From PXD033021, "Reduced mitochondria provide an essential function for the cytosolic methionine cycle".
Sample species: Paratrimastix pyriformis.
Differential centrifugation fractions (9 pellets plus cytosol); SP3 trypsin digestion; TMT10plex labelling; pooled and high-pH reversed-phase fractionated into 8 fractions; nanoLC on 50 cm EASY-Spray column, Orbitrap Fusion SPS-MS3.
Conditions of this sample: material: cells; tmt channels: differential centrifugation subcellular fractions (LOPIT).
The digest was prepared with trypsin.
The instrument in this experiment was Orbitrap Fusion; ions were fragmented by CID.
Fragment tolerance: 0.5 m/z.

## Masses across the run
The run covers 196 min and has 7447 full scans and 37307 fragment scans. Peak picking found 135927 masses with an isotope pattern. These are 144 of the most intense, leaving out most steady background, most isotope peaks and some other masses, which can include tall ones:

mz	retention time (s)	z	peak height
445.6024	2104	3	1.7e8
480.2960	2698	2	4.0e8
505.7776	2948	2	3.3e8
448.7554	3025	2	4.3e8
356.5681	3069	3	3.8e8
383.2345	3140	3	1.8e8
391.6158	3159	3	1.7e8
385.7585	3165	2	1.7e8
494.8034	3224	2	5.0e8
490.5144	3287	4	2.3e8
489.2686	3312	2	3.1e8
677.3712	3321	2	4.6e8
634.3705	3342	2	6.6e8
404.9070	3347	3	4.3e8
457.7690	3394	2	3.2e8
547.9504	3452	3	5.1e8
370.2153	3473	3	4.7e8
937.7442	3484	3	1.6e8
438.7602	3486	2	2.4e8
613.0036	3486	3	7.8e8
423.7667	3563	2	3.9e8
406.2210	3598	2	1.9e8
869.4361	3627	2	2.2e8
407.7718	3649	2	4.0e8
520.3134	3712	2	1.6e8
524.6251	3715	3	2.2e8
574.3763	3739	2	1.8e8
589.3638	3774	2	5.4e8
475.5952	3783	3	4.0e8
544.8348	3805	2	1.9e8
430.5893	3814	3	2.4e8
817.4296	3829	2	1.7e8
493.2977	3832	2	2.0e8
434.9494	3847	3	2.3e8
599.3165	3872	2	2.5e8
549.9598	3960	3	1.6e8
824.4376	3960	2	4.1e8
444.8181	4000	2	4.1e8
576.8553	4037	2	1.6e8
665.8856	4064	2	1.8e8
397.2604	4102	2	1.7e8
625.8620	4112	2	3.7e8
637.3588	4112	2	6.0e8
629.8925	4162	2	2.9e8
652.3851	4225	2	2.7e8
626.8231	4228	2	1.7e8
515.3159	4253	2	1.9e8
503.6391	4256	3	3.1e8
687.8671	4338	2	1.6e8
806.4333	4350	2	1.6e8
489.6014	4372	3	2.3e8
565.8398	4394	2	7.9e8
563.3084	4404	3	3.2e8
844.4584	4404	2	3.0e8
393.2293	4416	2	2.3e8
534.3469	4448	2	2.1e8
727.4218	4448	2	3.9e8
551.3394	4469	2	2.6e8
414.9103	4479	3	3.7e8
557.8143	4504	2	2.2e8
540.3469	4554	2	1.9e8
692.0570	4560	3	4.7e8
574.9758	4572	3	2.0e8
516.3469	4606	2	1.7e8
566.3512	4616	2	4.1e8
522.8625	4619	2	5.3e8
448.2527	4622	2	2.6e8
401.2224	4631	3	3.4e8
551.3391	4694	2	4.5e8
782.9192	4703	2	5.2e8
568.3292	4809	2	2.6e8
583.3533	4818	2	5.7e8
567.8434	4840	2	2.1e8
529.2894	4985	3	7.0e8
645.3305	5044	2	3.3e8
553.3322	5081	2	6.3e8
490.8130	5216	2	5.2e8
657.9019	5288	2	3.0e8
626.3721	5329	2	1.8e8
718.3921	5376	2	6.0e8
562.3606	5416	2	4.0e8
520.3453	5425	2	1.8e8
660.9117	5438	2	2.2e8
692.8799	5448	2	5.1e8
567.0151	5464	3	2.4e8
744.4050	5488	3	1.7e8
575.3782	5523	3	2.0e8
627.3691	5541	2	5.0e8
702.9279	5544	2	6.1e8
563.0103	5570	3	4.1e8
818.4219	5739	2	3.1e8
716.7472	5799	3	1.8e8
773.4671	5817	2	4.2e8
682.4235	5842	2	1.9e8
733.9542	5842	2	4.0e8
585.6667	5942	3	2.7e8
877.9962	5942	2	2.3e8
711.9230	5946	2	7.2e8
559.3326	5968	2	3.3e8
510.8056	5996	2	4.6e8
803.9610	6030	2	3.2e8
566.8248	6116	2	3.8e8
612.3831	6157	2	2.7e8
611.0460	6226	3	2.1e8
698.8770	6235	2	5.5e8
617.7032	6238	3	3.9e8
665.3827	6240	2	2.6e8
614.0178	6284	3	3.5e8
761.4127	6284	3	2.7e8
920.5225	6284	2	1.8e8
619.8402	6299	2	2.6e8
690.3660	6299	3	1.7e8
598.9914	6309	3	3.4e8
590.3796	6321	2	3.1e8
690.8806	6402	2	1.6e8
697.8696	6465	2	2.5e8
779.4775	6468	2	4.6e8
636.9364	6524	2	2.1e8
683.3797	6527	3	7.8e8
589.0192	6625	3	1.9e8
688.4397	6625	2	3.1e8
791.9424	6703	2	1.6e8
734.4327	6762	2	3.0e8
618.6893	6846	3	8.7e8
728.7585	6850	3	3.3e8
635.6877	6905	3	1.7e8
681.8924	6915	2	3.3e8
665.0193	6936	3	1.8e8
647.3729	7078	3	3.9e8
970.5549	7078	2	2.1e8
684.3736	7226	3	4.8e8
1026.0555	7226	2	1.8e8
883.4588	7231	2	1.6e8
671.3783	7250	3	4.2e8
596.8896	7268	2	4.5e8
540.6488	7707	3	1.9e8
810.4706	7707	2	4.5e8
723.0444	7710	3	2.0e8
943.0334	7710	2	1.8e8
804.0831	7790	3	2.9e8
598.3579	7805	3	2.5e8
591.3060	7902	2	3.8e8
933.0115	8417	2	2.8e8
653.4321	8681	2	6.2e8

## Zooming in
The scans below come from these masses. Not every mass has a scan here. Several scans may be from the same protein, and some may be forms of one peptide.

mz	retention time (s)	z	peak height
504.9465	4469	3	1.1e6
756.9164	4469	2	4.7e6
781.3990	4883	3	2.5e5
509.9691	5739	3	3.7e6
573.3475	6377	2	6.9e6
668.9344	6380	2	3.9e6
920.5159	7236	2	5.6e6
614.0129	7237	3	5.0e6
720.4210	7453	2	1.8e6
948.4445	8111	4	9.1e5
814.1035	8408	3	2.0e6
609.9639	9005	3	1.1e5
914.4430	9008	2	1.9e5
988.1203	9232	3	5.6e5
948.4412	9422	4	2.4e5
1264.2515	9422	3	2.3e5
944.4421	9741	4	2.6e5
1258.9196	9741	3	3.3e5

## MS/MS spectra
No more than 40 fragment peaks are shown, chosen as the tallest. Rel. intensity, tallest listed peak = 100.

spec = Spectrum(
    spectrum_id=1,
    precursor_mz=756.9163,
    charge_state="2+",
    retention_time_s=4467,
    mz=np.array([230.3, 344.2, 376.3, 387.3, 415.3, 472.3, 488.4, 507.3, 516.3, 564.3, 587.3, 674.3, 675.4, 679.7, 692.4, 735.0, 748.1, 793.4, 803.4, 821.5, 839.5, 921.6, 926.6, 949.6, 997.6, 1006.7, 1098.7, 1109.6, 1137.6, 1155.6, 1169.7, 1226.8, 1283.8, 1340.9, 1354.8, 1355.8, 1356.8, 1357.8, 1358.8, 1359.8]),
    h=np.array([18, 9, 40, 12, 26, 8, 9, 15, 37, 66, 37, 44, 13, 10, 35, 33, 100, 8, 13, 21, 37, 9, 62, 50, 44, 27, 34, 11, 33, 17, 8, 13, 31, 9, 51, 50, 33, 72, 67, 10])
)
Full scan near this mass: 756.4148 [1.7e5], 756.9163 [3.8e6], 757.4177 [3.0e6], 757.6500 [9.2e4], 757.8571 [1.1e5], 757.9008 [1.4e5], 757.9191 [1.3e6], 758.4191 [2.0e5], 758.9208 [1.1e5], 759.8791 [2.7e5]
Labelled peaks: 376.3 y1, 507.3 y2, 564.3 y3, 692.4 y4, 839.5 y5, 926.6 y6, 997.6 y7, 1098.7 y8, 1169.7 y9, 1226.8 y10, 344.2 b2, 415.3 b3, 516.3 b4, 587.3 b5, 674.3 b6, 821.5 b7, 949.6 b8, 1006.7 b9, 1137.6 b10, 803.4 b7-H2O, 387.3 a3, 488.4 a4, 793.4 a7, 921.6 a8, 1109.6 a10, 748.1 precursor-H2O++
Shortlist:
1. [+229.1629]-GGATASFQGMK[+229.1629] (high)

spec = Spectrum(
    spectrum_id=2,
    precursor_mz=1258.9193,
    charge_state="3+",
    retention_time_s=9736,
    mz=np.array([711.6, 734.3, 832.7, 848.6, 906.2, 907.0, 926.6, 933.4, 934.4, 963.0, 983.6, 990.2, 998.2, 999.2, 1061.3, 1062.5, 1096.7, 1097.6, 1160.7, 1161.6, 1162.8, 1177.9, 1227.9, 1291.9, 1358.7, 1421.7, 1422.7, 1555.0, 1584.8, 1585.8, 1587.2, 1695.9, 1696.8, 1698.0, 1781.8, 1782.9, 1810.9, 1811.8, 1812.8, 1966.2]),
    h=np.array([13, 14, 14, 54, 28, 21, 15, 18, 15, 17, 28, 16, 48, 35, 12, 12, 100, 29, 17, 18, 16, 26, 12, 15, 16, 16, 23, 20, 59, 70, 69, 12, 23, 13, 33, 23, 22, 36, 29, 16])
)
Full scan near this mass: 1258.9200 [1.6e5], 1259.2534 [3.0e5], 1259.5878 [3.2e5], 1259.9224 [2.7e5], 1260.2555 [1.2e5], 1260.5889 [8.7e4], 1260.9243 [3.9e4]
Labelled peaks: 1160.7 y9, 1695.9 y14, 848.6 y14++, 1810.9 y15, 906.2 y15++, 998.2 y17++, 1177.9 y20++, 1585.8 y28++, 734.3 b4, 933.4 b6, 711.6 b11++, 1584.8 b12, 926.6 b15++, 1291.9 y10 or y22-H2O++, 1421.7 b11 or y25++
Shortlist:
1. [+229.1629]-EFVEAQGANMDYPVAIDPSGYMNTNYFQAFR (fairly high)

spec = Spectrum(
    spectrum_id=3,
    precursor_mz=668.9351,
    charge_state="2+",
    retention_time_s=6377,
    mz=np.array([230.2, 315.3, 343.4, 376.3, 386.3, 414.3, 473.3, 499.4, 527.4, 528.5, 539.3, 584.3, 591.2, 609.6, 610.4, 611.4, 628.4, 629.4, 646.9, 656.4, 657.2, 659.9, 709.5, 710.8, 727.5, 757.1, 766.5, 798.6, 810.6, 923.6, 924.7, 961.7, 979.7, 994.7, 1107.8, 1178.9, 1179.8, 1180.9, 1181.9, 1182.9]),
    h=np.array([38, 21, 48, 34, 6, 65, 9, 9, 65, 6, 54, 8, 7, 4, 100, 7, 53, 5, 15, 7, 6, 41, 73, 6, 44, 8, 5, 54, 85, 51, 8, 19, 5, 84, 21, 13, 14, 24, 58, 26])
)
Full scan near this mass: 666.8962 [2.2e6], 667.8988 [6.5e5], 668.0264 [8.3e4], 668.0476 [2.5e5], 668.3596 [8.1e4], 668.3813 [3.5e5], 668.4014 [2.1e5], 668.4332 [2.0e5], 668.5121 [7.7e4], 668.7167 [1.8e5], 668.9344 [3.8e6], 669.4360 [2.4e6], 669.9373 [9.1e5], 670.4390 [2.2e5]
Labelled peaks: 376.3 y1, 539.3 y2, 610.4 y3, 709.5 y4, 810.6 y5, 923.6 y6, 994.7 y7, 343.4 b1, 414.3 b2, 527.4 b3, 628.4 b4, 727.5 b5, 798.6 b6, 961.7 b7, 315.3 a1, 386.3 a2, 499.4 a3, 659.9 precursor-H2O++, 528.5 b3 isotope, 611.4 y3 isotope, 629.4 b4 isotope, 924.7 y6 isotope
Shortlist:
1. [+229.1629]-LALTVAYK[+229.1629] (high)

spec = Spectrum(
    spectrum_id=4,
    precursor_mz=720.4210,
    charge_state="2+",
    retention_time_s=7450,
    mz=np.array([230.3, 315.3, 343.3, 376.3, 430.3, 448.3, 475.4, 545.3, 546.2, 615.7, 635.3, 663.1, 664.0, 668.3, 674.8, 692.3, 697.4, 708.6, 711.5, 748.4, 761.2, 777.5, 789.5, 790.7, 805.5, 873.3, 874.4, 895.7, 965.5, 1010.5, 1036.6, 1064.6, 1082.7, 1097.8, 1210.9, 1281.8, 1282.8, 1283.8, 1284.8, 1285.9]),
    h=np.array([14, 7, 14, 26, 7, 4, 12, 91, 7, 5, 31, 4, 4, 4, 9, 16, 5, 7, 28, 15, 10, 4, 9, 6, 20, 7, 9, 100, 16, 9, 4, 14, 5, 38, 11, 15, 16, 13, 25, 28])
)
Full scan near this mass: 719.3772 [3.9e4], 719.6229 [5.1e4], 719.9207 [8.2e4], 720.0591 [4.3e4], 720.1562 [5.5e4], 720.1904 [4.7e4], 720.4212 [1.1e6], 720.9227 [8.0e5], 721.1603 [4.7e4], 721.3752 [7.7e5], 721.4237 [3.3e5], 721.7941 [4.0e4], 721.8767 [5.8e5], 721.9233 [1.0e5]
Labelled peaks: 376.3 y1, 475.4 y2, 635.3 y3, 748.4 y4, 895.7 y5, 448.3 y5++, 1010.5 y6, 1097.8 y7, 343.3 b1, 430.3 b2, 545.3 b3, 692.3 b4, 805.5 b5, 965.5 b6, 1064.6 b7, 315.3 a1, 777.5 a5, 1036.6 a7, 711.5 precursor-H2O++, 546.2 b3 isotope
Shortlist:
1. [+229.1629]-LSDFLC[+57.0215]VK[+229.1629] (high)

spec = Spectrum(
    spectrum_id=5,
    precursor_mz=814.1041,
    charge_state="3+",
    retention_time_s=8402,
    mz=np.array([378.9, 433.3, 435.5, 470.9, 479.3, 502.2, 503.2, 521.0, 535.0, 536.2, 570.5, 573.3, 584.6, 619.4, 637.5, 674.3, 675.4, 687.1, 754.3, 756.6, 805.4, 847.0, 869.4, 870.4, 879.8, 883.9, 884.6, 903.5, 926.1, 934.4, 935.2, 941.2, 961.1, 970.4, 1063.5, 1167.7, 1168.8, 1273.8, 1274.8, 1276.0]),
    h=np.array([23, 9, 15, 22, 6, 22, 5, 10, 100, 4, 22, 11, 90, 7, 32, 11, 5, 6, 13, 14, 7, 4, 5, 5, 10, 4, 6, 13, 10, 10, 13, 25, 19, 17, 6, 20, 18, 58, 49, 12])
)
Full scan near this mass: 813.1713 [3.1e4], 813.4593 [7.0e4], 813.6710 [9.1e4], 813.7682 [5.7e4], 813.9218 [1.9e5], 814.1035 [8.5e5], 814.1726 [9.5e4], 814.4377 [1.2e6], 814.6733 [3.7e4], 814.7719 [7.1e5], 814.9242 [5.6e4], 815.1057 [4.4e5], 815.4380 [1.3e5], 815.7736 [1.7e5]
Labelled peaks: 502.2 y4, 573.3 y5, 674.3 y6, 805.4 y7, 934.4 y8, 1063.5 y9, 1273.8 y11, 637.5 y11++, 687.1 y12++, 619.4 b3, 378.9 b4++, 869.4 b5, 435.5 b5++, 470.9 b6++, 535.0 b7++, 1167.7 b8, 584.6 b8++, 754.3 b11++, 883.9 b13++, 970.4 b15++, 961.1 b15-H2O++, 503.2 y4 isotope, 675.4 y6 isotope, 1168.8 b8 isotope, 1274.8 y11 isotope
Shortlist:
1. [+229.1629]-LFEHIAQVPLEEMTAPMVR (high)

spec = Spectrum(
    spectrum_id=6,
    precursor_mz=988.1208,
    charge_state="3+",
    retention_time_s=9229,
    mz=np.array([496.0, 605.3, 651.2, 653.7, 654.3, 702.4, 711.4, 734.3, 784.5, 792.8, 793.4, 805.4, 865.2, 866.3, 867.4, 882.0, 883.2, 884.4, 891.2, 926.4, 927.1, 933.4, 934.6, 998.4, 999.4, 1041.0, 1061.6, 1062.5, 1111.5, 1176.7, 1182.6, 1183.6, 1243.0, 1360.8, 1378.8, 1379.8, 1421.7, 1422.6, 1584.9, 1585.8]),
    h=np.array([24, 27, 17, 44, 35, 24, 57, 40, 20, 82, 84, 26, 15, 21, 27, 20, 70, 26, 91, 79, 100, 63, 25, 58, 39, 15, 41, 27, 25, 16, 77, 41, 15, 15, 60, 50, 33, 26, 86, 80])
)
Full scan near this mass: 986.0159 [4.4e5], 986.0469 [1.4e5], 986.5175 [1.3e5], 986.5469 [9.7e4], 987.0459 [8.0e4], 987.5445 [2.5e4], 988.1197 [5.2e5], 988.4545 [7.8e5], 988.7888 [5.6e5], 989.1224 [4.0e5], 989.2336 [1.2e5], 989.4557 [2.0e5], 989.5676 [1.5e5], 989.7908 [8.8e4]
Compared with scan 2, this peptide measures about 812.40 Da lighter. The peaks in common include that scan's b4, b6, b12 and b15++. Shifted by that mass: that scan's y14 to 883.2 (y8 here), y15 to 998.4 (y9 here).
Labelled peaks: 883.2 y8, 998.4 y9, 1111.5 y10, 1182.6 y11, 1378.8 y13, 605.3 b3, 734.3 b4, 805.4 b5, 933.4 b6, 496.0 b7++, 1061.6 b8, 1421.7 b11, 1584.9 b12, 792.8 b12++, 891.2 b14++, 926.4 b15++, 1243.0 b21++, 866.3 y8-NH3, 882.0 b14-H2O++, 884.4 y8 isotope, 934.6 b6 isotope, 999.4 y9 isotope, 1062.5 b8 isotope, 1183.6 y11 isotope, 1379.8 y13 isotope, 1422.6 b11 isotope, 1585.8 b12 isotope
Shortlist:
1. [+229.1629]-EFVEAQGANMDYPVAIDPSGYMNTN (fairly high)

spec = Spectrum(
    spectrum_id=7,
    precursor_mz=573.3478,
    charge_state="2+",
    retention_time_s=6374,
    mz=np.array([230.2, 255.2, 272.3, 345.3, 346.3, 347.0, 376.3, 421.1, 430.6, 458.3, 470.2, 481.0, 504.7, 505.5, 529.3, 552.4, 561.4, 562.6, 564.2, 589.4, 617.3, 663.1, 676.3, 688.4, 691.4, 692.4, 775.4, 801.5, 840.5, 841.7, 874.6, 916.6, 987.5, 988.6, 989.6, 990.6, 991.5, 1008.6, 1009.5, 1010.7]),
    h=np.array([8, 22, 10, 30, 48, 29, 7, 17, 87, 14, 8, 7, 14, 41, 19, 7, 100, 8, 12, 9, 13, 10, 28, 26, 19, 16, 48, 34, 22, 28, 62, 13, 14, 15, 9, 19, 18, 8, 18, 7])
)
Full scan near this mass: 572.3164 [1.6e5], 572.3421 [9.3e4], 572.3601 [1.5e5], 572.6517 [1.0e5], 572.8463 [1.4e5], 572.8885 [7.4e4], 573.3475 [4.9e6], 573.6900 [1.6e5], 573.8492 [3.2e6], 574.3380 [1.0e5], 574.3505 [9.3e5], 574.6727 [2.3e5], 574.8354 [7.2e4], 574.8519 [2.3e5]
Labelled peaks: 272.3 y2, 470.2 y4, 617.3 y5, 688.4 y6, 801.5 y7, 345.3 b1, 458.3 b2, 529.3 b3, 676.3 b4, 775.4 b5, 874.6 b6, 255.2 y2-NH3, 564.2 precursor-H2O++
Shortlist:
1. [+229.1629]-DLAFVVPR (high)

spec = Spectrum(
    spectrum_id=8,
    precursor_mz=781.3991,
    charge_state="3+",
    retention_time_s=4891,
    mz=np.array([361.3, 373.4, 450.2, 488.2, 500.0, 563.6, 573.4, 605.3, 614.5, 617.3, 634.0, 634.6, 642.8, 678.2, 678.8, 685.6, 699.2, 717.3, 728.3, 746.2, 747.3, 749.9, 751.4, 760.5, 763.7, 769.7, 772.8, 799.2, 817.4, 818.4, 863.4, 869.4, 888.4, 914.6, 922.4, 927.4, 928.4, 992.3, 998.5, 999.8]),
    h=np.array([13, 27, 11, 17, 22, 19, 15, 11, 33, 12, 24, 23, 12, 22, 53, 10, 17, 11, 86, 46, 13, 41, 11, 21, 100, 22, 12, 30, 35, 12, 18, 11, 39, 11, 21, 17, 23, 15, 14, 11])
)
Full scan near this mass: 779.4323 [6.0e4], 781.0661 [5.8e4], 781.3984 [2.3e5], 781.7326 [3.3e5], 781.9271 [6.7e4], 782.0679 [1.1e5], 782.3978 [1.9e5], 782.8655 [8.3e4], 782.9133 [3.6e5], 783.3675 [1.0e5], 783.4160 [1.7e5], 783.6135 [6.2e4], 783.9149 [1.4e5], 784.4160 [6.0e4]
Labelled peaks: 488.2 y4, 617.3 y5, 746.2 y6, 817.4 y7, 888.4 y8, 573.4 b5, 998.5 b10, 614.5 b13++, 642.8 b14++, 678.8 b15++, 763.7 b17++, 799.2 b18++, 863.4 b19++, 634.0 b14-H2O++, 728.3 b16++ or y6-H2O, 747.3 y6 isotope, 818.4 y7 isotope
Shortlist:
1. [+229.1629]-GSAGAPSAAVGATGAVAAEEDPTR (fairly high)

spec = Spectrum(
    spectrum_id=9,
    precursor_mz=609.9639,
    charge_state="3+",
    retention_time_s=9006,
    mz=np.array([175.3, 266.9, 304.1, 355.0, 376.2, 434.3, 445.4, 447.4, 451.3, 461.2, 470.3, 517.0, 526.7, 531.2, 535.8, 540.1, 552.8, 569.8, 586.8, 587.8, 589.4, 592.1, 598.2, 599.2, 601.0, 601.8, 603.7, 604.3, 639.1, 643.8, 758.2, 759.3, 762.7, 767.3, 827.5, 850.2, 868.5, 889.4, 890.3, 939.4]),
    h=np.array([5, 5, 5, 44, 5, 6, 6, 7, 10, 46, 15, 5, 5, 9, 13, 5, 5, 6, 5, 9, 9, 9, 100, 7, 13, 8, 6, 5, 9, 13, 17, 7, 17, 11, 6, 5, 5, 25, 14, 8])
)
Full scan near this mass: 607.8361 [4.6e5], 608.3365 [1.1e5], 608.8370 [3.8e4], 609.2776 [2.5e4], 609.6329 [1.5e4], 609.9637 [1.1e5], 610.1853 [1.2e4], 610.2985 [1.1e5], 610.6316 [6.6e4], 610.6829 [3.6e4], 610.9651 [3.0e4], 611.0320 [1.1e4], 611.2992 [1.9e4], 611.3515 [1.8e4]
Labelled peaks: 304.1 y2, 451.3 y3, 598.2 y4, 758.2 y5, 889.4 y6, 445.4 y6++, 531.2 y8++, 767.3 b4, 868.5 b5, 939.4 b6, 470.3 b6++, 535.8 b7++, 762.7 b10++, 827.5 b11++, 461.2 b6-H2O++, 526.7 b7-H2O++, 599.2 y4 isotope, 759.3 y5 isotope, 890.3 y6 isotope
Shortlist:
1. [+229.1629]-YFVQTAMC[+57.0215]FFER (high)

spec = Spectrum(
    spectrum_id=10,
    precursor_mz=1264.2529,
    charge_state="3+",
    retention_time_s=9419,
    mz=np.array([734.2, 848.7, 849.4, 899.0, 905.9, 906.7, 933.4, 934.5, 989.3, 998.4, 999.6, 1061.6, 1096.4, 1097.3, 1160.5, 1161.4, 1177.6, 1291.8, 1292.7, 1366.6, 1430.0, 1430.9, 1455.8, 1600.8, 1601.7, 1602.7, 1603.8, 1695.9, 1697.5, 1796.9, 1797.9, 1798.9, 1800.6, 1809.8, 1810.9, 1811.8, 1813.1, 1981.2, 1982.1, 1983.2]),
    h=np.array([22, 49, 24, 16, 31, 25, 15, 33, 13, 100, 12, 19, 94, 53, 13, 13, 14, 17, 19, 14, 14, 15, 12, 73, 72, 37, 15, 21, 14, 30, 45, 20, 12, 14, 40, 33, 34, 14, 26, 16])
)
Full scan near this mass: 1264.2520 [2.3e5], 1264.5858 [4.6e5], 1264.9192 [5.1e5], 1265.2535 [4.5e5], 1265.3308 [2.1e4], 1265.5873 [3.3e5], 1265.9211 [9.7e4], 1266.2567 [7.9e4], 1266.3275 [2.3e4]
Compared with scan 2, the neutral mass is about 16.00 Da heavier. Shared peaks include scan 2's b6, y14, y14++, y15, y15++, y17++ and y20++. Moved by the same mass, divided by the ion's charge: scan 2's b12 to 1600.8, b15++ to 934.5.
Labelled peaks: 1291.8 y10, 1695.9 y14, 848.7 y14++, 1810.9 y15, 905.9 y15++, 998.4 y17++, 1096.4 y19++, 1177.6 y20++, 1430.0 y25++, 933.4 b6, 1061.6 b8, 1600.8 b12, 1796.9 b14, 899.0 b14++, 934.5 b15++, 1981.2 b16, 1160.5 y9 or b20-H2O++, 1601.7 b12 isotope, 1811.8 y15 isotope
Shortlist:
1. [+229.1629]-EFVEAQGANM[+15.9949]DYPVAIDPSGYMNTNYFQAFR (fairly high)

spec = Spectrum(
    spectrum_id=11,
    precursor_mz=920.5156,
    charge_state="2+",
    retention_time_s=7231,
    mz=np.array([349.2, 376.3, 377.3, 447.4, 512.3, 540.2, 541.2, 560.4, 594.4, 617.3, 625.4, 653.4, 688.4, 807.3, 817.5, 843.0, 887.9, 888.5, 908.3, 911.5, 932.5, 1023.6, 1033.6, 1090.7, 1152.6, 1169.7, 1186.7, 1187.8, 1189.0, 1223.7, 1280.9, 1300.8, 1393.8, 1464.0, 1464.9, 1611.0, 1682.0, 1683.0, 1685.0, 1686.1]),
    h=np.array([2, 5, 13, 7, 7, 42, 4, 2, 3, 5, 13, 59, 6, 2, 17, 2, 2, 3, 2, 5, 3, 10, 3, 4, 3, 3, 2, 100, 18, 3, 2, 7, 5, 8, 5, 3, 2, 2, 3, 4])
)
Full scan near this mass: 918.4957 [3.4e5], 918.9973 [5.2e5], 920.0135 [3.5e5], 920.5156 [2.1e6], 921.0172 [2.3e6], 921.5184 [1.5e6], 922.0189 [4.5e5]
Labelled peaks: 376.3 y1, 447.4 y2, 560.4 y3, 688.4 y5, 817.5 y6, 932.5 y7, 1033.6 y8, 1090.7 y9, 1187.8 y10, 594.4 y10++, 1300.8 y11, 1464.0 y12, 377.3 b1, 540.2 b2, 653.4 b3, 1023.6 b7, 1152.6 b8, 1223.7 b9, 1393.8 b11, 1169.7 y10-H2O, 349.2 a1, 512.3 a2, 625.4 a3, 541.2 b2 isotope
Shortlist:
1. [+229.1629]-FYIPGTDEAGIAK[+229.1629] (high)

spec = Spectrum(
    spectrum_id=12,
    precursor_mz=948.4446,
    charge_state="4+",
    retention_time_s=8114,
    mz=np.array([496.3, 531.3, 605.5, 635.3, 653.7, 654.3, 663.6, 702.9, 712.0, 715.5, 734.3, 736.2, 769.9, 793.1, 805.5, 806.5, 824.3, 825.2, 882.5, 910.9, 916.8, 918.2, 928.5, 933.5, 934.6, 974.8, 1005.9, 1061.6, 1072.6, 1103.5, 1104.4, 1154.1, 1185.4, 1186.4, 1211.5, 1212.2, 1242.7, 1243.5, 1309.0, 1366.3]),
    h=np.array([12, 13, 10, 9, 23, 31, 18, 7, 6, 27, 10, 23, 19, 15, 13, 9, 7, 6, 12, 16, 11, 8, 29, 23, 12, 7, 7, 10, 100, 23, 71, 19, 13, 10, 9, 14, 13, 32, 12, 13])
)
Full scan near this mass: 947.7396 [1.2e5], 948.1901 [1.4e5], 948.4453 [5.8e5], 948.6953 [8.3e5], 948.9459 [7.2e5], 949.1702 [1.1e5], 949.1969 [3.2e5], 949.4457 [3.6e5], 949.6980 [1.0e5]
Relative to scan 2, this peptide measures about 16.01 Da heavier. The peaks in common include that scan's b4 and b6. Moved by the same mass, divided by the ion's charge: scan 2's y17++ to 1005.9.
Labelled peaks: 654.3 y10++, 736.2 y11++, 1005.9 y17++, 1104.4 y19++, 1185.4 y20++, 1243.5 y21++, 1309.0 y22++, 605.5 b3, 734.3 b4, 805.5 b5, 933.5 b6, 1061.6 b8, 793.1 b12++, 1242.7 b21++, 928.5 y7-NH3, 934.6 b6 isotope
Shortlist:
1. [+229.1629]-EFVEAQGANMDYPVAIDPSGYM[+15.9949]NTNYFQAFR (fairly high)

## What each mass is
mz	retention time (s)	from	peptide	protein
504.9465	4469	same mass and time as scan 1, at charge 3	[+229.1629]-GGATASFQGMK[+229.1629]	FACT complex subunit SSRP1 (A0ABQ8UTF3)
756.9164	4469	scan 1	[+229.1629]-GGATASFQGMK[+229.1629]	FACT complex subunit SSRP1 (A0ABQ8UTF3)
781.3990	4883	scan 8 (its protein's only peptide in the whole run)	[+229.1629]-GSAGAPSAAVGATGAVAAEEDPTR	Multidrug resistance-associated protein 9 (A0ABQ8U9G3) (rests on one peptide)
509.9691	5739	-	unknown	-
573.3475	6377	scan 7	[+229.1629]-DLAFVVPR	FACT complex subunit SSRP1 (A0ABQ8UTF3)
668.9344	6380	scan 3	[+229.1629]-LALTVAYK[+229.1629]	Ubiquitin hydrolase (A0ABQ8UTZ8)
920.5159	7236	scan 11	[+229.1629]-FYIPGTDEAGIAK[+229.1629]	FACT complex subunit SSRP1 (A0ABQ8UTF3)
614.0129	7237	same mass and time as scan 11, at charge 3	[+229.1629]-FYIPGTDEAGIAK[+229.1629]	FACT complex subunit SSRP1 (A0ABQ8UTF3)
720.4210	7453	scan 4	[+229.1629]-LSDFLC[+57.0215]VK[+229.1629]	FACT complex subunit SSRP1 (A0ABQ8UTF3)
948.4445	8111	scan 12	[+229.1629]-EFVEAQGANMDYPVAIDPSGYM[+15.9949]NTNYFQAFR	Thiol-disulfide oxidoreductase ResA (A0ABQ8UIR7)
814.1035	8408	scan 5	[+229.1629]-LFEHIAQVPLEEMTAPMVR	Ubiquitin hydrolase (A0ABQ8UTZ8)
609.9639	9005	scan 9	[+229.1629]-YFVQTAMC[+57.0215]FFER	Ubiquitin hydrolase (A0ABQ8UTZ8)
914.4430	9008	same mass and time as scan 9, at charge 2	[+229.1629]-YFVQTAMC[+57.0215]FFER	Ubiquitin hydrolase (A0ABQ8UTZ8)
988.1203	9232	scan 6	[+229.1629]-EFVEAQGANMDYPVAIDPSGYMNTN	Thiol-disulfide oxidoreductase ResA (A0ABQ8UIR7)
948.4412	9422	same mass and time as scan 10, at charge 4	[+229.1629]-EFVEAQGANM[+15.9949]DYPVAIDPSGYMNTNYFQAFR	Thiol-disulfide oxidoreductase ResA (A0ABQ8UIR7)
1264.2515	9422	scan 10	[+229.1629]-EFVEAQGANM[+15.9949]DYPVAIDPSGYMNTNYFQAFR	Thiol-disulfide oxidoreductase ResA (A0ABQ8UIR7)
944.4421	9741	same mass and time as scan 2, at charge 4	[+229.1629]-EFVEAQGANMDYPVAIDPSGYMNTNYFQAFR	Thiol-disulfide oxidoreductase ResA (A0ABQ8UIR7)
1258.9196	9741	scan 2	[+229.1629]-EFVEAQGANMDYPVAIDPSGYMNTNYFQAFR	Thiol-disulfide oxidoreductase ResA (A0ABQ8UIR7)

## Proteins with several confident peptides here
- Scans 1, 4, 7 and 11: 4 peptides of FACT complex subunit SSRP1 (PAPYR_2412, A0ABQ8UTF3). These scans cover residues 87-97, 185-197, 252-259 and 528-535 of its 668 residues.
- Scans 2, 6, 10 and 12: 2 peptides of Thiol-disulfide oxidoreductase ResA (PAPYR_6216, A0ABQ8UIR7). These scans cover residues 192-222 of its 877 residues.
- Scans 3, 5 and 9: 3 peptides of Ubiquitin hydrolase (PAPYR_2143, A0ABQ8UTZ8). These scans cover residues 166-177, 279-286 and 417-435 of its 1074 residues.